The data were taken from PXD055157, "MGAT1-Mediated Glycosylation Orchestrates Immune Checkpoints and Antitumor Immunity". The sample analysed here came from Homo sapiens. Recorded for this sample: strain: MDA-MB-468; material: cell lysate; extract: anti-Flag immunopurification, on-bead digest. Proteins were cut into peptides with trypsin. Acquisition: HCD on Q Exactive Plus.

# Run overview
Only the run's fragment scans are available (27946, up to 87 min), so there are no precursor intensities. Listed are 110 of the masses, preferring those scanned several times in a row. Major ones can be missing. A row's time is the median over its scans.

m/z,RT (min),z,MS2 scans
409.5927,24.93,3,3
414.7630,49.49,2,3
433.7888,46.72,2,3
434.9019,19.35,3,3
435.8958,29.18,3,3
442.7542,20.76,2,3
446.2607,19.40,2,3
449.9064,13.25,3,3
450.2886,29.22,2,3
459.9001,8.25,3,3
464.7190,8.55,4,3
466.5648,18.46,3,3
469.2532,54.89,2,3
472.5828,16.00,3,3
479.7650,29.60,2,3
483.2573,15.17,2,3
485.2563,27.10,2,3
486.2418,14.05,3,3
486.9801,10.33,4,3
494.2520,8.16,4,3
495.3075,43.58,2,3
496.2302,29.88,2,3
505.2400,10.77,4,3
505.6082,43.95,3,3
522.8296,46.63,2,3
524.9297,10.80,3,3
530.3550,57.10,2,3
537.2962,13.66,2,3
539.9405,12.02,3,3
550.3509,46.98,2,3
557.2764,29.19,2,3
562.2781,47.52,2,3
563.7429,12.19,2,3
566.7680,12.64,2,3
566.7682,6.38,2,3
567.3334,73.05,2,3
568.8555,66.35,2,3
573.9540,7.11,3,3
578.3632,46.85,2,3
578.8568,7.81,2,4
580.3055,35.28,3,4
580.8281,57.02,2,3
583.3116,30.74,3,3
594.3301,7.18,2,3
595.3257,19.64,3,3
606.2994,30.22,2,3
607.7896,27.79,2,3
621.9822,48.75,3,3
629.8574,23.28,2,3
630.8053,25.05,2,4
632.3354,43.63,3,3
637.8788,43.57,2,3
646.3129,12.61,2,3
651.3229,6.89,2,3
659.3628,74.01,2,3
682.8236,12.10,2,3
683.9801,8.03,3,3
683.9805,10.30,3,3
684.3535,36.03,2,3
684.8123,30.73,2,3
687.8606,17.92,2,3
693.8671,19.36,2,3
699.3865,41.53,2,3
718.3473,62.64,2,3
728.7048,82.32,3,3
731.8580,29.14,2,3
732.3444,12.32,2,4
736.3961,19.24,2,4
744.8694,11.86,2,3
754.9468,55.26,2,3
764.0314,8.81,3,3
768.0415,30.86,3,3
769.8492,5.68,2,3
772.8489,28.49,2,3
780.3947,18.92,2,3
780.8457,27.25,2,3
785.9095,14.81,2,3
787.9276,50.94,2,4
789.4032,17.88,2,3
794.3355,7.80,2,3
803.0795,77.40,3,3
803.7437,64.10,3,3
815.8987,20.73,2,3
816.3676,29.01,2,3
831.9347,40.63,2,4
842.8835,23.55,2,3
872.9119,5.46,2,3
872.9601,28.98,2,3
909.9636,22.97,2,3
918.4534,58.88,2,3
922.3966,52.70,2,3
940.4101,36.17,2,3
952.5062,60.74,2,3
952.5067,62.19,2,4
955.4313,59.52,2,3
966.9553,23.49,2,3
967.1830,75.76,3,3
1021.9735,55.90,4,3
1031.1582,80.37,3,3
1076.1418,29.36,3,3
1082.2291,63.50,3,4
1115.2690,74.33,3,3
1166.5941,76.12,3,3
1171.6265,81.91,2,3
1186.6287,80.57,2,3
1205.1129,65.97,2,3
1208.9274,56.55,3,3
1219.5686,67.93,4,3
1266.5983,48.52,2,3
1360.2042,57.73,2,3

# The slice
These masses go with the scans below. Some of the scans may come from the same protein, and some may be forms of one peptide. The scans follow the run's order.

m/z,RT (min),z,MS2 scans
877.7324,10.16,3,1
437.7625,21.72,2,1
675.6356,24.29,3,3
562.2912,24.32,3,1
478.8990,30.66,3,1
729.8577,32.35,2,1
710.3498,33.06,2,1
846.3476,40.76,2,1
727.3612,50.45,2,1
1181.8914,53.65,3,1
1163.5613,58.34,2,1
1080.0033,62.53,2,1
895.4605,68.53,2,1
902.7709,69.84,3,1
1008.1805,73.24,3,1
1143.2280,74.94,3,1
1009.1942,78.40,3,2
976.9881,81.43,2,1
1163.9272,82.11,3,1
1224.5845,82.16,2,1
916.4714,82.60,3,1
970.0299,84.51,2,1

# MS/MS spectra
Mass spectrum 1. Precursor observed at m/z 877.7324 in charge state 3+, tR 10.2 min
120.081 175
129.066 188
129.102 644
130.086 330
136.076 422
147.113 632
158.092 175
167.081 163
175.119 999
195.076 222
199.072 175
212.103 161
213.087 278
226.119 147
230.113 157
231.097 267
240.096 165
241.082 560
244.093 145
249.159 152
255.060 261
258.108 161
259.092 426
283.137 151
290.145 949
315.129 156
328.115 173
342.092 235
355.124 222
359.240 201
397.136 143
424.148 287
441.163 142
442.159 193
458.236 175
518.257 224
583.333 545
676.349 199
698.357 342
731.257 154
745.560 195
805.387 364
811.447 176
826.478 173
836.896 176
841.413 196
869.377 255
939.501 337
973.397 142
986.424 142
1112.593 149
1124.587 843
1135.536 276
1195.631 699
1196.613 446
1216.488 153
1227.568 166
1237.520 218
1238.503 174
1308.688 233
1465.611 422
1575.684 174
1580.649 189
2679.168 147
What each peak is: 175.119 = y1+; 359.240 = y3+; 583.333 = y5+; 698.357 = y6+; 811.447 = y7+; 939.501 = y8+; 1124.587 = y10+; 1195.631 = y11+; 1308.688 = y12+; 259.092 = b2+; 158.092 = y1-NH3+; 241.082 = b2-H2O+; 355.124 = b3-H2O+; 442.159 = b4-H2O+; 231.097 = a2+
Interpretation: EENSEESGTGDTSLAGQQLDSHALR
Conf.: 90%
Could also be: none in contention
Protein: BTB/POZ domain-containing protein 9 (BTBD9, Q96Q07)

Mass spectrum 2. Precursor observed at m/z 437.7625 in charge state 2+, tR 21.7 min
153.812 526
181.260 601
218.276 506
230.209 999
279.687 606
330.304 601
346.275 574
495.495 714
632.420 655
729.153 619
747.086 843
What each peak is: 632.420 = y5+
Interpretation: NQKKPFL
Conf.: 55%
Could also be: none in contention
Protein: CTP synthase 1 (CTPS1, P17812), if the peptide is right

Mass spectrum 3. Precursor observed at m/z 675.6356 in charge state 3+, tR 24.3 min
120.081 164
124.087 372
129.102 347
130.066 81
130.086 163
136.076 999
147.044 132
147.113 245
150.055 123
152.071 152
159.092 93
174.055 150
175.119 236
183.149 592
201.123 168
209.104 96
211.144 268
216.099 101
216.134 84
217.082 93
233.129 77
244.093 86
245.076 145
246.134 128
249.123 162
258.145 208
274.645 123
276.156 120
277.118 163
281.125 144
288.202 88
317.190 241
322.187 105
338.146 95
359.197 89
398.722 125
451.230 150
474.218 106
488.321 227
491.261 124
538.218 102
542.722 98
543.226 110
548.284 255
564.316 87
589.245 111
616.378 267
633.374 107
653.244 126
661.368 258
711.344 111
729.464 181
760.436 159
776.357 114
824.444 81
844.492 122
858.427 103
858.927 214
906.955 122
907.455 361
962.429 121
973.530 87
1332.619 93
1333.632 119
What each peak is: 175.119 = y1+; 322.187 = y2+; 216.134 = b2+; 474.218 = b4+; 120.081 = imm. F
Interpretation: KSEEAHAEDSVMDHHFR
Conf.: 85%
Could also be: none in contention
Protein: SERPINE1 mRNA-binding protein 1 (SERBP1, Q8NC51)

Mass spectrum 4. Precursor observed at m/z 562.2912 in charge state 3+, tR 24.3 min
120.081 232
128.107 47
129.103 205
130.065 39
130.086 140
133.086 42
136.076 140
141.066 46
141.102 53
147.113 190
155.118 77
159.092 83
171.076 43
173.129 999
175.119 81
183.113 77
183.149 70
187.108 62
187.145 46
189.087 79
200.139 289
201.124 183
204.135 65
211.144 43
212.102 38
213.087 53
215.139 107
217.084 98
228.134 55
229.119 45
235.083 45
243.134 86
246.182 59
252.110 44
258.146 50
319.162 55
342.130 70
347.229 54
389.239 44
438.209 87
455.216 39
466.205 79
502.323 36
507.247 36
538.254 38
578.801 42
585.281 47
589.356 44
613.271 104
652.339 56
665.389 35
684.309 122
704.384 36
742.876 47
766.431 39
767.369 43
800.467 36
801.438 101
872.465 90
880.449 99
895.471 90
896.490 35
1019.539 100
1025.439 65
What each peak is: 147.113 = y1+; 246.182 = y2+; 347.229 = y3+; 589.356 = y5+; 704.384 = y6+; 801.438 = y7+; 872.465 = y8+; 1019.539 = y9+; 578.801 = y10++; 742.876 = y13++; 201.124 = b2+; 613.271 = b11++; 129.103 = y1-H2O+; 130.086 = y1-NH3+; 183.113 = b2-H2O+; 173.129 = a2+; 187.145 = int(LT-CO); 213.087 = int(PD); 215.139 = int(LT); 229.119 = int(LD); 243.134 = int(EL); 252.110 = int(NH); 342.130 = int(PDE); 455.216 = int(PDEL); 466.205 = int(DVNH); 120.081 = imm. F
Interpretation: SLDVNHFAPDELTVK
Conf.: 99%
Could also be: none in contention
Protein: Heat shock protein beta-1 (HSPB1, P04792)

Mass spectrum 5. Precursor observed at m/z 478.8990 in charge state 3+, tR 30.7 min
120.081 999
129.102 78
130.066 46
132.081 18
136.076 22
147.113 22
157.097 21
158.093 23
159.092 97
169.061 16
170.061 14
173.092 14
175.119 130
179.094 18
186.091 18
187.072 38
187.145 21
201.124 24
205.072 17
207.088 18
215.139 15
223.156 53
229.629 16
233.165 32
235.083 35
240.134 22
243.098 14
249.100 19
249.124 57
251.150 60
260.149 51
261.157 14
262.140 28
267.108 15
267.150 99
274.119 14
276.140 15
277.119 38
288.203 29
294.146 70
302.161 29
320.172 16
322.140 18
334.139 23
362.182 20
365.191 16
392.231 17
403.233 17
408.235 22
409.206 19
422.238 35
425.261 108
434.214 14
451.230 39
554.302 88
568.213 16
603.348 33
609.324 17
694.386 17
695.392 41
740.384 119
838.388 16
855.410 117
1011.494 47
What each peak is: 175.119 = y1+; 288.203 = y2+; 425.261 = y3+; 554.302 = y4+; 740.384 = y5+; 855.410 = y6+; 1011.494 = y8+; 158.093 = y1-NH3+; 408.235 = y3-NH3+; 362.182 = y5-NH3++; 838.388 = y6-NH3+; 267.150 = a2+; 129.102 = int(GV-CO); 157.097 = int(GV); 169.061 = int(EG-H2O); 187.072 = int(EG); 223.156 = int(HI-CO); 249.100 = int(EH-H2O); 249.124 = int(FE-CO); 251.150 = int(HI); 267.108 = int(EH); 277.119 = int(FE); 334.139 = int(FEG); 568.213 = int(DWEH); 120.081 = imm. F; 159.092 = imm. W
Interpretation: FFEGVDWEHIR
Conf.: 99%
Could also be: none in contention
Protein: Serine/threonine-protein kinase 38 (STK38, Q15208) (or a close relative)

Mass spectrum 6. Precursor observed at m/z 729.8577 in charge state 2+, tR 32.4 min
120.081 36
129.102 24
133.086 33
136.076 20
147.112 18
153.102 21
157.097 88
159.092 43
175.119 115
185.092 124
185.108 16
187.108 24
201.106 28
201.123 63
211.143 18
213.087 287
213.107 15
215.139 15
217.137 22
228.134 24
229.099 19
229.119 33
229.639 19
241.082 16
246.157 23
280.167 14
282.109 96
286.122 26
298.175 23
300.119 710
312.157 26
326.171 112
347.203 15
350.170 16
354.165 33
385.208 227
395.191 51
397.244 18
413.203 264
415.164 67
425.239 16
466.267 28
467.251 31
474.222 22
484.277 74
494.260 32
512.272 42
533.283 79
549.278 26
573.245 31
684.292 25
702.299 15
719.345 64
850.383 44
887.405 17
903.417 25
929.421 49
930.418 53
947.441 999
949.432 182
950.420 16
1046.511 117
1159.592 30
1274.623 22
What each peak is: 175.119 = y1+; 246.157 = y2+; 347.203 = y3+; 533.283 = y4+; 719.345 = y6+; 850.383 = y7+; 947.441 = y8+; 474.222 = y8++; 1046.511 = y9+; 1159.592 = y10+; 1274.623 = y11+; 185.092 = b2+; 300.119 = b3+; 413.203 = b4+; 512.272 = b5+; 929.421 = y8-H2O+; 930.418 = y8-NH3+; 282.109 = b3-H2O+; 395.191 = b4-H2O+; 494.260 = b5-H2O+; 157.097 = a2+; 385.208 = a4+; 484.277 = a5+; 201.106 = int(PM-CO); 201.123 = int(DL-CO); 213.087 = int(PD); 229.099 = int(PM); 229.119 = int(DL); 286.122 = int(PMG); 326.171 = int(PDL); 415.164 = int(PMGE); 425.239 = int(PDLV); 159.092 = imm. W
Interpretation: SPDLVPMGEWTAR
Conf.: 99%
Could also be: none in contention
Protein: AP-2 complex subunit alpha-1 (AP2A1, O95782)

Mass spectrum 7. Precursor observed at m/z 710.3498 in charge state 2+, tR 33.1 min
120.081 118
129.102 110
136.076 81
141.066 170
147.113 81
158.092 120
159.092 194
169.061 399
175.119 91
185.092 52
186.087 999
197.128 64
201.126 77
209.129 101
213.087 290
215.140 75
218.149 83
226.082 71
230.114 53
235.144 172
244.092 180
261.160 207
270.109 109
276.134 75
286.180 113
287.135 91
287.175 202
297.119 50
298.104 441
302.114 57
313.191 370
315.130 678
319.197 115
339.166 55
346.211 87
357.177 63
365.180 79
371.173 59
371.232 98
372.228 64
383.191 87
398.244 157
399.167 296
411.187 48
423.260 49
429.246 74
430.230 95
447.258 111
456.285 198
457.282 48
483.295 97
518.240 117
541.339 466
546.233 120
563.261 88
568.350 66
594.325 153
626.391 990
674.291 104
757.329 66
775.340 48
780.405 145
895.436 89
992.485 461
What each peak is: 147.113 = y1+; 218.149 = y2+; 319.197 = y3+; 447.258 = y4+; 594.325 = y5+; 780.405 = y6+; 895.436 = y7+; 992.485 = y8+; 186.087 = b2+; 315.130 = b3+; 129.102 = y1-H2O+; 201.126 = y2-NH3+; 429.246 = y4-H2O+; 430.230 = y4-NH3+; 169.061 = b2-NH3+; 297.119 = b3-H2O+; 298.104 = b3-NH3+; 411.187 = b4-NH3+; 158.092 = a2+; 287.135 = a3+; 185.092 = int(PD-CO); 213.087 = int(PD); 226.082 = int(NE-H2O); 230.114 = int(QT); 244.092 = int(NE); 276.134 = int(FQ); 302.114 = int(DW); 339.166 = int(NEL-H2O); 357.177 = int(NEL); 399.167 = int(PDW); 546.233 = int(PDWF); 563.261 = int(WFQT); 674.291 = int(PDWFQ); 775.340 = int(PDWFQT); 120.081 = imm. F; 159.092 = imm. W
Interpretation: ANELPDWFQTAK
Conf.: 99%
Could also be: none in contention
Protein: Tight junction protein 2 (TJP2, Q9UDY2)

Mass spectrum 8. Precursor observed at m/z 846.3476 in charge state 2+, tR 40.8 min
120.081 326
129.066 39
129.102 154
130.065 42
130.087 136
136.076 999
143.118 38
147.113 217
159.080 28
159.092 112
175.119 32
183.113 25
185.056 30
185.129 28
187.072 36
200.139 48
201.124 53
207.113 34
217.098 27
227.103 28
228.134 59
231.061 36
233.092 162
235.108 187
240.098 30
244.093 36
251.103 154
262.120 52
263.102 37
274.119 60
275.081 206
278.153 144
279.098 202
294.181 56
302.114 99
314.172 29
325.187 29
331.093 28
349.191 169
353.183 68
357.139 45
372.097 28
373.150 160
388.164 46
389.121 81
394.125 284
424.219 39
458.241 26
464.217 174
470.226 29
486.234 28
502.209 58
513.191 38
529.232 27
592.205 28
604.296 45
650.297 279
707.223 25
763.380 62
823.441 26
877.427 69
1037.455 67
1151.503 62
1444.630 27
What each peak is: 147.113 = y1+; 278.153 = y2+; 349.191 = y3+; 464.217 = y4+; 650.297 = y5+; 763.380 = y6+; 877.427 = y7+; 1037.455 = y8+; 1151.503 = y9+; 279.098 = b2+; 394.125 = b3+; 129.102 = y1-H2O+; 130.087 = y1-NH3+; 251.103 = a2+; 187.072 = int(DA); 200.139 = int(NI-CO); 228.134 = int(NI); 231.061 = int(DD); 235.108 = int(DF-CO); 262.120 = int(FN); 263.102 = int(DF); 274.119 = int(WD-CO); 275.081 = int(NC[Carbamidomethyl]); 302.114 = int(WD); 373.150 = int(WDA); 388.164 = int(C[Carbamidomethyl]NI); 486.234 = int(IWDA); 502.209 = int(NC[Carbamidomethyl]NI); 120.081 = imm. F; 136.076 = imm. Y; 159.092 = imm. W
Interpretation: YDDFNC[Carbamidomethyl]NIWDAMK
Conf.: 99%
Could also be: none in contention
Protein: Guanine nucleotide-binding protein G(I)/G(S)/G(T) subunit beta-2 (GNB2, P62879)

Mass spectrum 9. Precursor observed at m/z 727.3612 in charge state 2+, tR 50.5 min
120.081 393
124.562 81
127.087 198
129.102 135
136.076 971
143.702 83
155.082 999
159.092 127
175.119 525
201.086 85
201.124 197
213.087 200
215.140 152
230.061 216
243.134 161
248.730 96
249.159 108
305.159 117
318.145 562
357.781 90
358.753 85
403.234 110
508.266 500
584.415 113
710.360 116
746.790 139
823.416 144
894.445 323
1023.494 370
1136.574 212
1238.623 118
What each peak is: 175.119 = y1+; 508.266 = y3+; 823.416 = y6+; 894.445 = y7+; 1023.494 = y8+; 1136.574 = y9+; 155.082 = b2+; 318.145 = b3+; 305.159 = y2-NH3+; 127.087 = a2+; 201.086 = int(EA); 201.124 = int(TV); 215.140 = int(LE-CO); 243.134 = int(LE); 120.081 = imm. F; 136.076 = imm. Y; 159.092 = imm. W
Interpretation: PGYLEATVDWFR
Conf.: 99%
Could also be: none in contention
Protein: Inorganic pyrophosphatase (PPA1, Q15181)

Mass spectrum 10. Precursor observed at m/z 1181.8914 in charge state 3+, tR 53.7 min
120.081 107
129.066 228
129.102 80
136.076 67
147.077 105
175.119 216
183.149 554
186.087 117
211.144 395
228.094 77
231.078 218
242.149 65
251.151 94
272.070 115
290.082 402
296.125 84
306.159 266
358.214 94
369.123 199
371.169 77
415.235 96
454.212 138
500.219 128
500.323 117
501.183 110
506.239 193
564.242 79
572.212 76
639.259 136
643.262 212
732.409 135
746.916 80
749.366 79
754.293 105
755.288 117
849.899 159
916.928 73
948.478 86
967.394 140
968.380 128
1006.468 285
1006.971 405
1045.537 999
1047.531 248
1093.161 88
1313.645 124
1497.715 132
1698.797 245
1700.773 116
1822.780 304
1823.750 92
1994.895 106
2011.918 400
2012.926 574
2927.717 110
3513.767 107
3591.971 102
What each peak is: 175.119 = y1+; 306.159 = y2+; 506.239 = y4+; 732.409 = y6+; 948.478 = y8+; 1045.537 = y9+; 1313.645 = y11+; 1497.715 = y13+; 749.366 = y13++; 1698.797 = y16+; 849.899 = y16++; 2011.918 = y19+; 1006.468 = y19++; 290.082 = b2+; 500.219 = b4+; 1994.895 = y19-NH3+; 272.070 = b2-H2O+; 369.123 = b3-H2O+; 183.149 = int(PL-CO); 186.087 = int(NA); 211.144 = int(PL); 358.214 = int(PLF); 415.235 = int(PLFG); 120.081 = imm. F; 1006.971 = y19++ M+1; 2012.926 = y19+ M+1
Interpretation: EC[Carbamidomethyl]PLFGLSGINASSVPTDGSGPSMHPSELIAEMR
Conf.: 90%
Could also be: none in contention
Protein: Corepressor interacting with RBPJ 1 (CIR1, Q86X95)

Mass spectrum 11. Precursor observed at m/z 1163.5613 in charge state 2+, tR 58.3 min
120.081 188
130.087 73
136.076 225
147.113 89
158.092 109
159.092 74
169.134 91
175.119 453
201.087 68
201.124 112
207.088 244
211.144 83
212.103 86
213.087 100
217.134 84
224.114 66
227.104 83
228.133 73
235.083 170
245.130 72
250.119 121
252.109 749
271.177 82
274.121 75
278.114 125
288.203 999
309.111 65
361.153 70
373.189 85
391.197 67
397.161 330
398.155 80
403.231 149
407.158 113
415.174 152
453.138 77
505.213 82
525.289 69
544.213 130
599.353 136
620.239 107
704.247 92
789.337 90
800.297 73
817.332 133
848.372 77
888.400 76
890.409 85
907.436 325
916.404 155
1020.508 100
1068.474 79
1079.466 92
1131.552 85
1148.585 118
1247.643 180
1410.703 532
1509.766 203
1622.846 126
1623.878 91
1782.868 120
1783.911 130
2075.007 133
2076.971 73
What each peak is: 175.119 = y1+; 288.203 = y2+; 403.231 = y3+; 907.436 = y7+; 1020.508 = y8+; 1148.585 = y9+; 1247.643 = y10+; 1410.703 = y11+; 1509.766 = y12+; 1622.846 = y13+; 1782.868 = y14+; 2075.007 = y16+; 252.109 = b2+; 415.174 = b3+; 544.213 = b4+; 704.247 = b5+; 817.332 = b6+; 916.404 = b7+; 1079.466 = b8+; 158.092 = y1-NH3+; 271.177 = y2-NH3+; 890.409 = y7-NH3+; 1131.552 = y9-NH3+; 235.083 = b2-NH3+; 397.161 = b3-H2O+; 800.297 = b6-NH3+; 224.114 = a2+; 789.337 = a6+; 888.400 = a7+; 211.144 = int(LP); 217.134 = int(PF-CO); 228.133 = int(VQ); 245.130 = int(PF); 250.119 = int(NY-CO); 274.121 = int(C[Carbamidomethyl]L); 278.114 = int(NY); 373.189 = int(C[Carbamidomethyl]LV); 391.197 = int(YVQ); 407.158 = int(NYE); 505.213 = int(PFME); 620.239 = int(PFMED); 120.081 = imm. F; 136.076 = imm. Y
Interpretation: HNYEC[Carbamidomethyl]LVYVQLPFMEDLR
Conf.: 99%
Could also be: none in contention
Protein: X-ray repair cross-complementing protein 5 (XRCC5, P13010)

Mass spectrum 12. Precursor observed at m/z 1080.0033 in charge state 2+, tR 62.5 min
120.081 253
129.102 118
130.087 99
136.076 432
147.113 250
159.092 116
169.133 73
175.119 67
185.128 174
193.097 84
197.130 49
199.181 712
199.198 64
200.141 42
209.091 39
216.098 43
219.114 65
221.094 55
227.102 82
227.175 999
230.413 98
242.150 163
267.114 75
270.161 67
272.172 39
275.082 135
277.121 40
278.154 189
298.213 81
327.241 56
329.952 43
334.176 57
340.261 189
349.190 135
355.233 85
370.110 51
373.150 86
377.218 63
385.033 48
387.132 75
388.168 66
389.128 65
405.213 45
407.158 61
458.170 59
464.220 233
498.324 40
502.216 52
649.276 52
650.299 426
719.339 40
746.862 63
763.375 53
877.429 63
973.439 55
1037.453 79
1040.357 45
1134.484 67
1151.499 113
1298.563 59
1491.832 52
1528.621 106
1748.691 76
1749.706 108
Relative to scan 8, this peptide measures about 467.31 Da heavier. Shared peaks include that scan's y2+, y3+, y4+, y5+, y6+, y7+, y8+ and y9+.
What each peak is: 147.113 = y1+; 278.154 = y2+; 349.190 = y3+; 464.220 = y4+; 650.299 = y5+; 763.375 = y6+; 877.429 = y7+; 1037.453 = y8+; 1151.499 = y9+; 1298.563 = y10+; 1528.621 = y12+; 1748.691 = y14+; 227.175 = b2+; 340.261 = b3+; 129.102 = y1-H2O+; 130.087 = y1-NH3+; 1134.484 = y9-NH3+; 199.181 = a2+; 185.128 = int(LA); 193.097 = int(GY-CO); 221.094 = int(GY); 242.150 = int(LAG); 275.082 = int(NC[Carbamidomethyl]); 298.213 = int(LLA); 355.233 = int(LLAG); 373.150 = int(WDA); 388.168 = int(C[Carbamidomethyl]NI); 389.128 = int(NC[Carbamidomethyl]N); 405.213 = int(LAGY); 407.158 = int(AGYD); 120.081 = imm. F; 136.076 = imm. Y; 159.092 = imm. W; 1749.706 = y14+ M+1
Interpretation: LLLAGYDDFNC[Carbamidomethyl]NIWDAMK
Conf.: 99%
Could also be: none in contention
Protein: Guanine nucleotide-binding protein G(I)/G(S)/G(T) subunit beta-2 (GNB2, P62879)

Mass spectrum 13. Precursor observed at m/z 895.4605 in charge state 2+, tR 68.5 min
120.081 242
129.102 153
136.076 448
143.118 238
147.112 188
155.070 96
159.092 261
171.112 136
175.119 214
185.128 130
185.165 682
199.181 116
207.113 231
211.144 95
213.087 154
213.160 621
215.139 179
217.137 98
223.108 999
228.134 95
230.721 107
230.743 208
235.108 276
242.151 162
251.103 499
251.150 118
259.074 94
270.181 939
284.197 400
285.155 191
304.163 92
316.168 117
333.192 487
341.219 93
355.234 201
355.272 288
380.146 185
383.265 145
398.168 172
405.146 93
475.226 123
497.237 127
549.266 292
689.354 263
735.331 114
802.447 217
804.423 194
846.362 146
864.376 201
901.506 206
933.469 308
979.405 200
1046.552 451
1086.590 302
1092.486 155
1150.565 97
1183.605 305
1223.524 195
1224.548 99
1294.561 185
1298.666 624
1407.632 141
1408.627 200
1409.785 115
What each peak is: 147.112 = y1+; 333.192 = y2+; 549.266 = y4+; 735.331 = y6+; 864.376 = y7+; 979.405 = y8+; 1092.486 = y9+; 1223.524 = y10+; 1294.561 = y11+; 213.160 = b2+; 270.181 = b3+; 383.265 = b4+; 129.102 = y1-H2O+; 316.168 = y2-NH3+; 846.362 = y7-H2O+; 185.165 = a2+; 355.272 = a4+; 284.197 = int(LGI); 355.234 = int(GILA); 159.092 = imm. W
Interpretation: VLGILAMIDEGETDWK
Conf.: 99%
Could also be: none in contention
Protein: Inorganic pyrophosphatase (PPA1, Q15181)

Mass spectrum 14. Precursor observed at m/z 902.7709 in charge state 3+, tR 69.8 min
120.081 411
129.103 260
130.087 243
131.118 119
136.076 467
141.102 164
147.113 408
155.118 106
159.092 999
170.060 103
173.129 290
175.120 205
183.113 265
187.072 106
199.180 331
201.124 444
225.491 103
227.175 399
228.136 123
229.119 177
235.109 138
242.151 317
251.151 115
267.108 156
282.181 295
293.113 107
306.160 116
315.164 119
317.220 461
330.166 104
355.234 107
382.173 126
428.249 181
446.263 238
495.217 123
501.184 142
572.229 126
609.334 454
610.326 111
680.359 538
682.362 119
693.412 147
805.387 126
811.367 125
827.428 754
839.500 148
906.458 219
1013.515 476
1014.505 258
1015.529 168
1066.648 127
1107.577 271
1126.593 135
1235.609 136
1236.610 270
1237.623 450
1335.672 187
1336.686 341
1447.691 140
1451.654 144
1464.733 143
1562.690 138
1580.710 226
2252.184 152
What each peak is: 147.113 = y1+; 317.220 = y3+; 446.263 = y4+; 609.334 = y5+; 680.359 = y6+; 827.428 = y7+; 1013.515 = y8+; 1126.593 = y9+; 201.124 = b2+; 1451.654 = b13+; 1580.710 = b14+; 129.103 = y1-H2O+; 130.087 = y1-NH3+; 428.249 = y4-H2O+; 1237.623 = y10-H2O+; 183.113 = b2-H2O+; 282.181 = b3-H2O+; 1562.690 = b14-H2O+; 173.129 = a2+; 187.072 = int(GE); 228.136 = int(LN); 229.119 = int(VE); 235.109 = int(AY); 251.151 = int(HL); 267.108 = int(EH); 293.113 = int(YE); 495.217 = int(DLEH); 120.081 = imm. F; 136.076 = imm. Y; 159.092 = imm. W
Interpretation: LSVEDLEHLNEDGELWFAYEGLK
Conf.: 90%
Could also be: none in contention
Protein: Unconventional myosin-Vc (MYO5C, Q9NQX4)

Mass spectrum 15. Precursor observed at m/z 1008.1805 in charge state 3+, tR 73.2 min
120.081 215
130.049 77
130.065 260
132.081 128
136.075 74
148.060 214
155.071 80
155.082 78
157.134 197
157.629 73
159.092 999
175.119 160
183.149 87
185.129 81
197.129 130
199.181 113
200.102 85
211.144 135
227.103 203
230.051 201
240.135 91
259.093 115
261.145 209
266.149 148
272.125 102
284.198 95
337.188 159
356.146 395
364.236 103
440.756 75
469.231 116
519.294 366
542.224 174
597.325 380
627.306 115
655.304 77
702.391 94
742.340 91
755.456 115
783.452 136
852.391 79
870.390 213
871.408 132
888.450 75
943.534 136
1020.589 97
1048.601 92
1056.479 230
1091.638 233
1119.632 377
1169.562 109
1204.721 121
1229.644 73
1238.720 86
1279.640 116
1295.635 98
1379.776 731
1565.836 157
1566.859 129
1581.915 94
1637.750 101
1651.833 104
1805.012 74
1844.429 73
What each peak is: 148.060 = y1+; 261.145 = y2+; 597.325 = y6+; 1379.776 = y13+; 1565.836 = y14+; 211.144 = b2+; 469.231 = b4+; 655.304 = b5+; 742.340 = b6+; 1056.479 = b8+; 1169.562 = b9+; 130.049 = y1-H2O+; 852.391 = b7-H2O+; 183.149 = a2+; 240.135 = int(PAA); 266.149 = int(PPA); 337.188 = int(PPAA); 356.146 = int(PEE); 542.224 = int(PEEW); 136.075 = imm. Y; 159.092 = imm. W
Interpretation: LPEEWSQWLGGSSWPGYVRPLPPAAIE
Conf.: 90%
Could also be: none in contention
Protein: Heat shock protein beta-1 (HSPB1, P04792)

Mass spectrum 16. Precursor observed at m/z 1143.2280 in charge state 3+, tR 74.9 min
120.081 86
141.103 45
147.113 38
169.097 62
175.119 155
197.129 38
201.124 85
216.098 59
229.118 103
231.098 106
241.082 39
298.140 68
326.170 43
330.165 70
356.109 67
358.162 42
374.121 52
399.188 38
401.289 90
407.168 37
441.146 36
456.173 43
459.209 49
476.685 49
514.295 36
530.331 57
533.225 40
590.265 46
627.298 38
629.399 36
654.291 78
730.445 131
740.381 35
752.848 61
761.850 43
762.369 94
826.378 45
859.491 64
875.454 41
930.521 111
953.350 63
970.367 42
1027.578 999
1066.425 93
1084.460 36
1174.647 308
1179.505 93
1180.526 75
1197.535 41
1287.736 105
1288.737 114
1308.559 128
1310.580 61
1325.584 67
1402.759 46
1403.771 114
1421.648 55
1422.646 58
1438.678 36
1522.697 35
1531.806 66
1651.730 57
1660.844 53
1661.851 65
What each peak is: 175.119 = y1+; 401.289 = y3+; 530.331 = y4+; 629.399 = y5+; 730.445 = y6+; 859.491 = y7+; 930.521 = y8+; 1027.578 = y9+; 514.295 = y9++; 1174.647 = y10+; 1287.736 = y11+; 1402.759 = y12+; 1531.806 = y13+; 1660.844 = y14+; 216.098 = b2+; 970.367 = b9+; 1325.584 = b12+; 1438.678 = b13+; 953.350 = b9-NH3+; 476.685 = b9-H2O++; 1066.425 = b10-NH3+; 533.225 = b10-H2O++; 1179.505 = b11-NH3+; 590.265 = b11-NH3++; 1308.559 = b12-NH3+; 654.291 = b12-H2O++; 1421.648 = b13-NH3+; 1522.697 = b14-NH3+; 761.850 = b14-NH3++; 1651.730 = b15-NH3+; 826.378 = b15-NH3++; 141.103 = int(PA-CO); 169.097 = int(PA); 201.124 = int(TV); 229.118 = int(EV); 231.098 = int(TE); 298.140 = int(PAE); 330.165 = int(TEV); 356.109 = int(EED-H2O); 358.162 = int(EVE); 374.121 = int(EED); 399.188 = int(PAET); 407.168 = int(PGDH); 459.209 = int(TEVE); 627.298 = int(PAETVE); 120.081 = imm. F; 1288.737 = y11+ M+1; 1422.646 = b13-NH3+ M+1; 1661.851 = y14+ M+1
Interpretation: QSTC[Carbamidomethyl]SPGDHIIEITEVEEDLFPAETVELLR
Conf.: 99%
Could also be: none in contention
Protein: Protein ITPRID2 (ITPRID2, P28290)

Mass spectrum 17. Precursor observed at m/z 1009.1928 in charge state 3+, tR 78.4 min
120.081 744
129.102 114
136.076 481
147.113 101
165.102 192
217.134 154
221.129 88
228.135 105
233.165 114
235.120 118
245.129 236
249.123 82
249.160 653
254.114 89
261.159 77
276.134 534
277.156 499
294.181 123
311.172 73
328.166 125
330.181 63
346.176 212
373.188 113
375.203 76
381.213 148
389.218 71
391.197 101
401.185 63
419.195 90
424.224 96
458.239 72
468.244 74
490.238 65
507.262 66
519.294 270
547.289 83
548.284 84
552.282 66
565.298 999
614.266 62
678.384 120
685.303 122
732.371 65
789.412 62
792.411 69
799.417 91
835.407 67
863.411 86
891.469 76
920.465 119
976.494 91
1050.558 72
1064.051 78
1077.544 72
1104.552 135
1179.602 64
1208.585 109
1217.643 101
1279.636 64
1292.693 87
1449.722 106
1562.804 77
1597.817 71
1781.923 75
What each peak is: 147.113 = y1+; 294.181 = y2+; 381.213 = y3+; 468.244 = y4+; 565.298 = y5+; 678.384 = y6+; 1050.558 = y9+; 1179.602 = y10+; 1292.693 = y11+; 799.417 = y14++; 1781.923 = y16+; 891.469 = y16++; 1064.051 = y19++; 277.156 = b2+; 424.224 = b3+; 552.282 = b4+; 129.102 = y1-H2O+; 547.289 = y5-H2O+; 789.412 = y7-NH3+; 249.160 = a2+; 217.134 = int(FP-CO); 221.129 = int(TF-CO); 228.135 = int(QV); 233.165 = int(LF-CO); 235.120 = int(PH); 245.129 = int(FP); 249.123 = int(TF); 261.159 = int(LF); 276.134 = int(FQ); 328.166 = int(TFP-H2O); 346.176 = int(TFP); 373.188 = int(MIQ); 375.203 = int(FQV); 389.218 = int(LFQ); 419.195 = int(PSSF); 490.238 = int(PSPHA); 548.284 = int(PHALE); 120.081 = imm. F; 136.076 = imm. Y
Interpretation: YLFQVTFPFTPSPHALEMIQIPSSFK
Conf.: 99%
Could also be: none in contention
Protein: Unconventional myosin-Vc (MYO5C, Q9NQX4)

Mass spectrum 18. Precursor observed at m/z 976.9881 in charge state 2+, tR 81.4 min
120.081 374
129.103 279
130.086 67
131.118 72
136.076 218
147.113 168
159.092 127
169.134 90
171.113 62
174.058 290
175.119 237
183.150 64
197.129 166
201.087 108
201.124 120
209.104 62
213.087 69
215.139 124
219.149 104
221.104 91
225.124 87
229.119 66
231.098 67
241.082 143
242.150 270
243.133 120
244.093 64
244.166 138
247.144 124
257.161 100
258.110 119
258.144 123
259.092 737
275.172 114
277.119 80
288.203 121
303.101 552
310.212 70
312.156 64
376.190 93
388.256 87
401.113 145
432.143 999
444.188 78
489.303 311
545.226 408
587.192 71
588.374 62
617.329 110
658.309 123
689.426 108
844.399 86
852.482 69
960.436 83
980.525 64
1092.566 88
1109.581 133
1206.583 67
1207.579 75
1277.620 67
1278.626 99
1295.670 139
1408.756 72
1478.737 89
What each peak is: 147.113 = y1+; 275.172 = y2+; 388.256 = y3+; 489.303 = y4+; 588.374 = y5+; 689.426 = y6+; 852.482 = y7+; 980.525 = y8+; 1109.581 = y9+; 1295.670 = y10+; 1408.756 = y11+; 174.058 = b1+; 303.101 = b2+; 432.143 = b3+; 545.226 = b4+; 658.309 = b5+; 844.399 = b6+; 129.103 = y1-H2O+; 130.086 = y1-NH3+; 257.161 = y2-H2O+; 258.144 = y2-NH3+; 1092.566 = y9-NH3+; 1278.626 = y10-NH3+; 197.129 = int(TL-H2O); 201.124 = int(TV); 215.139 = int(TL); 225.124 = int(EL-H2O); 231.098 = int(EE-CO); 241.082 = int(EE-H2O); 242.150 = int(LQ); 243.133 = int(EL); 258.110 = int(EQ); 259.092 = int(EE); 444.188 = int(WEQ); 136.076 = imm. Y; 159.092 = imm. W
Interpretation: [Acetyl]-MEELIWEQYTVTLQK
Conf.: 99%
Could also be: none in contention
Protein: Tight junction protein 2 (TJP2, Q9UDY2)

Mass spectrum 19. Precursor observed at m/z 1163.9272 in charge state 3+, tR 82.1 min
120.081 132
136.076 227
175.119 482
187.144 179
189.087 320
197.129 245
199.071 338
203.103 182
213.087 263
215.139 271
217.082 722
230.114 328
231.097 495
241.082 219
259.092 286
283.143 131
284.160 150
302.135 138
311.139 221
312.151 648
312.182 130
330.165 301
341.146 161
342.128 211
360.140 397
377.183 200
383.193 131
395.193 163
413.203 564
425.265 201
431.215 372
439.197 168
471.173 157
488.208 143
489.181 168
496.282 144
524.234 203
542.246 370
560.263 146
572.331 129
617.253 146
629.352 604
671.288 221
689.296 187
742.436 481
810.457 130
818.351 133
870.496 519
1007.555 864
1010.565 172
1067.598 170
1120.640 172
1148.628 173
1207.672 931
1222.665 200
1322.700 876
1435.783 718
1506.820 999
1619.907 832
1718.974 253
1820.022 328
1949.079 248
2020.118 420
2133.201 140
What each peak is: 175.119 = y1+; 312.182 = y2+; 425.265 = y3+; 572.331 = y4+; 629.352 = y5+; 742.436 = y6+; 870.496 = y7+; 1007.555 = y8+; 1120.640 = y9+; 1207.672 = y10+; 1322.700 = y11+; 1435.783 = y12+; 1506.820 = y13+; 1619.907 = y14+; 810.457 = y14++; 1718.974 = y15+; 1820.022 = y16+; 1949.079 = y17+; 2020.118 = y18+; 2133.201 = y19+; 1148.628 = y20++; 217.082 = b2+; 330.165 = b3+; 431.215 = b4+; 560.263 = b5+; 689.296 = b6+; 818.351 = b7+; 199.071 = b2-H2O+; 413.203 = b4-H2O+; 542.246 = b5-H2O+; 671.288 = b6-H2O+; 189.087 = a2+; 187.144 = int(TL-CO); 197.129 = int(TL-H2O); 203.103 = int(TE-CO); 213.087 = int(TE-H2O); 215.139 = int(TL); 230.114 = int(TQ); 231.097 = int(TE); 241.082 = int(EE-H2O); 259.092 = int(EE); 283.143 = int(FY-CO); 302.135 = int(AET); 311.139 = int(FY); 342.128 = int(TEE-H2O); 360.140 = int(TEE); 377.183 = int(TQF); 439.197 = int(QFY); 489.181 = int(TEEE); 120.081 = imm. F; 136.076 = imm. Y
Interpretation: DTLTEEETQFYIAETVLAIDSIHQLGFIHR
Conf.: 99%
Could also be: none in contention
Protein: Serine/threonine-protein kinase 38 (STK38, Q15208)

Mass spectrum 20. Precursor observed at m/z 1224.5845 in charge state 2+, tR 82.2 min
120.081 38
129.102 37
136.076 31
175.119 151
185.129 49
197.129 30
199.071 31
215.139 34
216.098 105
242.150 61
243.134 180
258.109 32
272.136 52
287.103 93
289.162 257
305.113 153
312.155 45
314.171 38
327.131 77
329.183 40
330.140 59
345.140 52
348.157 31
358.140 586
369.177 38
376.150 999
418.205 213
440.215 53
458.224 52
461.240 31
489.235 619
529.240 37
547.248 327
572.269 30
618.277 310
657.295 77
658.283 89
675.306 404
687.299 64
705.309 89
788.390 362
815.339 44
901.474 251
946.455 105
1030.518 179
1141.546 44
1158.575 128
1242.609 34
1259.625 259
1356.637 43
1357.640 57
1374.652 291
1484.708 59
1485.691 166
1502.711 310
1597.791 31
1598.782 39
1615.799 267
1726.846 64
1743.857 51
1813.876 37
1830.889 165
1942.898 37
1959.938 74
What each peak is: 175.119 = y1+; 946.455 = y8+; 1374.652 = b11+; 1502.711 = b12+; 1615.799 = b13+; 687.299 = y6-NH3+; 1356.637 = b11-H2O+; 1484.708 = b12-H2O+; 1485.691 = b12-NH3+; 1597.791 = b13-H2O+; 1598.782 = b13-NH3+; 1357.640 = b11-H2O+ M+1
Interpretation: KMAQQM[Carbamidomethyl]LDLEEQLEEEEAAR
Conf.: 20%
Could also be: KM[Carbamidomethyl]AQQMLDLEEQLEEEEAAR (5%); KMAQQMLDLEE[Carbamidomethyl]QLEEEEAAR (5%)
Too few site-determining ions to place the modification firmly.
Protein: Myosin-11 (MYH11, P35749), if the peptide is right

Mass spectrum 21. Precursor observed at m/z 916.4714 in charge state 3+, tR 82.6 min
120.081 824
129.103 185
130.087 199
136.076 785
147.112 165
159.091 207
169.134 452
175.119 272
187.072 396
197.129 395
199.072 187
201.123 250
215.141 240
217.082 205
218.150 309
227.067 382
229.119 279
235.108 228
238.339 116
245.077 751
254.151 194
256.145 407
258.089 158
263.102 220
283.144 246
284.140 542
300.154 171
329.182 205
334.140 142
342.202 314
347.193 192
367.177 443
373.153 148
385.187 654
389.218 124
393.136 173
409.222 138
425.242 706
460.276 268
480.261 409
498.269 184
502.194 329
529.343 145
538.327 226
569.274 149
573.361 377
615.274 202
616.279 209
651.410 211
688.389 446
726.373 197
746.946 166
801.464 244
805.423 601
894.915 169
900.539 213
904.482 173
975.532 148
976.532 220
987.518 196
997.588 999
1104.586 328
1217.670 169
What each peak is: 147.112 = y1+; 218.150 = y2+; 347.193 = y3+; 460.276 = y4+; 573.361 = y5+; 688.389 = y6+; 801.464 = y7+; 900.539 = y8+; 997.588 = y9+; 245.077 = b2+; 129.103 = y1-H2O+; 130.087 = y1-NH3+; 201.123 = y2-NH3+; 329.182 = y3-H2O+; 227.067 = b2-H2O+; 217.082 = a2+; 342.202 = int(LID); 367.177 = int(PWT-H2O); 385.187 = int(PWT); 425.242 = int(PVID); 498.269 = int(IPWT); 538.327 = int(PVIDL); 651.410 = int(PVIDLI); 120.081 = imm. F; 136.076 = imm. Y; 159.091 = imm. W
Interpretation: EDIPWTLIDFYDNQPVIDLIEAK
Conf.: 90%
Could also be: none in contention
Protein: Unconventional myosin-Vc (MYO5C, Q9NQX4)

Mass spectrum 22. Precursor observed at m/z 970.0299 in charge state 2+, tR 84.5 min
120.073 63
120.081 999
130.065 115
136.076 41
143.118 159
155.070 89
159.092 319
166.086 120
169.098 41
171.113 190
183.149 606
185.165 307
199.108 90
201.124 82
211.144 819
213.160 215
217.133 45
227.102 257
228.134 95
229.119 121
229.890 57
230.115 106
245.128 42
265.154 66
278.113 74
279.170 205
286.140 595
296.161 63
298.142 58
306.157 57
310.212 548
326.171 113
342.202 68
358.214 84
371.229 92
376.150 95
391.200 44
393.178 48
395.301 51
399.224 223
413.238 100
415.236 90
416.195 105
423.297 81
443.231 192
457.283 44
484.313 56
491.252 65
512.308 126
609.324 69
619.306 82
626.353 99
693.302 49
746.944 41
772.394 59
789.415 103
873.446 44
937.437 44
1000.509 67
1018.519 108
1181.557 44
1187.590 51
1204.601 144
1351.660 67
What each peak is: 166.086 = y1+; 279.170 = y2+; 171.113 = b2+; 286.140 = b3+; 399.224 = b4+; 512.308 = b5+; 626.353 = b6+; 789.415 = b7+; 1018.519 = b9+; 1204.601 = b10+; 1351.660 = b11+; 609.324 = b6-NH3+; 772.394 = b7-NH3+; 1000.509 = b9-H2O+; 143.118 = a2+; 371.229 = a4+; 484.313 = a5+; 183.149 = int(PI-CO); 185.165 = int(IV-CO); 201.124 = int(DL-CO); 211.144 = int(PI); 213.160 = int(IV); 217.133 = int(FP-CO); 228.134 = int(LN); 229.119 = int(DL); 230.115 = int(TQ); 245.128 = int(FP); 278.113 = int(NY); 310.212 = int(PIV); 342.202 = int(DLL); 358.214 = int(FPI); 391.200 = int(LNY); 393.178 = int(YTQ); 416.195 = int(TQW); 423.297 = int(PIVI); 457.283 = int(FPIV); 120.081 = imm. F; 136.076 = imm. Y; 159.092 = imm. W
Interpretation: AVDLLNYTQWFPIVIF
Conf.: 99%
Could also be: none in contention
Protein: Tight junction protein 2 (TJP2, Q9UDY2)

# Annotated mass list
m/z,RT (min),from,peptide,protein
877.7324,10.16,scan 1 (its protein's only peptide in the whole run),EENSEESGTGDTSLAGQQLDSHALR,BTBD9 (rests on one peptide)
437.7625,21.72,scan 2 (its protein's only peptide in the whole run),NQKKPFL (uncertain),"CTPS1, if the peptide is right (rests on one peptide)"
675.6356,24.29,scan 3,KSEEAHAEDSVMDHHFR,SERBP1
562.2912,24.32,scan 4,SLDVNHFAPDELTVK,HSPB1
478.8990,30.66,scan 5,FFEGVDWEHIR,STK38 (or a close relative)
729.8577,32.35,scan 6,SPDLVPMGEWTAR,AP2A1
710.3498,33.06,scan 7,ANELPDWFQTAK,TJP2
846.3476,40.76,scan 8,YDDFNC[Carbamidomethyl]NIWDAMK,GNB2
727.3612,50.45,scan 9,PGYLEATVDWFR,PPA1
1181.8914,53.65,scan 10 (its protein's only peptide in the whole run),EC[Carbamidomethyl]PLFGLSGINASSVPTDGSGPSMHPSELIAEMR,CIR1 (rests on one peptide)
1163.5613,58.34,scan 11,HNYEC[Carbamidomethyl]LVYVQLPFMEDLR,XRCC5
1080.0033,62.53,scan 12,LLLAGYDDFNC[Carbamidomethyl]NIWDAMK,GNB2
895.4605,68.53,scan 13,VLGILAMIDEGETDWK,PPA1
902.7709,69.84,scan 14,LSVEDLEHLNEDGELWFAYEGLK,MYO5C
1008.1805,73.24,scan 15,LPEEWSQWLGGSSWPGYVRPLPPAAIE,HSPB1
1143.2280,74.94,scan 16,QSTC[Carbamidomethyl]SPGDHIIEITEVEEDLFPAETVELLR,ITPRID2
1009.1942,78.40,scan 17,YLFQVTFPFTPSPHALEMIQIPSSFK,MYO5C
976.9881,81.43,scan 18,[Acetyl]-MEELIWEQYTVTLQK,TJP2
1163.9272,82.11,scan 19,DTLTEEETQFYIAETVLAIDSIHQLGFIHR,STK38
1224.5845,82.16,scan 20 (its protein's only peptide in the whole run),KMAQQM[Carbamidomethyl]LDLEEQLEEEEAAR (only a guess),"MYH11, if the peptide is right (rests on one peptide)"
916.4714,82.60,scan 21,EDIPWTLIDFYDNQPVIDLIEAK,MYO5C
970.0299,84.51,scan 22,AVDLLNYTQWFPIVIF,TJP2

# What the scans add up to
- Scans 4 and 15: 2 peptides of Heat shock protein beta-1 (HSPB1, P04792). These scans cover residues 38-64 and 98-112 of its 205 residues.
- Scans 5 and 19: 2 peptides of Serine/threonine-protein kinase 38 (STK38, Q15208). These scans cover residues 182-211 and 381-391 of its 465 residues. 1 of the peptides could also come from a close relative.
- Scans 7, 18 and 22: 3 peptides of Tight junction protein 2 (TJP2, Q9UDY2). These scans cover residues 24-38, 748-759 and 797-812 of its 1190 residues.
- Scans 8 and 12: 2 peptides of Guanine nucleotide-binding protein G(I)/G(S)/G(T) subunit beta-2 (GNB2, P62879). These scans cover residues 284-301 of its 340 residues.
- Scans 9 and 13: 2 peptides of Inorganic pyrophosphatase (PPA1, Q15181). These scans cover residues 140-155 and 180-191 of its 289 residues.
- Scans 14, 17 and 21: 3 peptides of Unconventional myosin-Vc (MYO5C, Q9NQX4). These scans cover residues 478-500, 1123-1145 and 1710-1735 of its 1742 residues.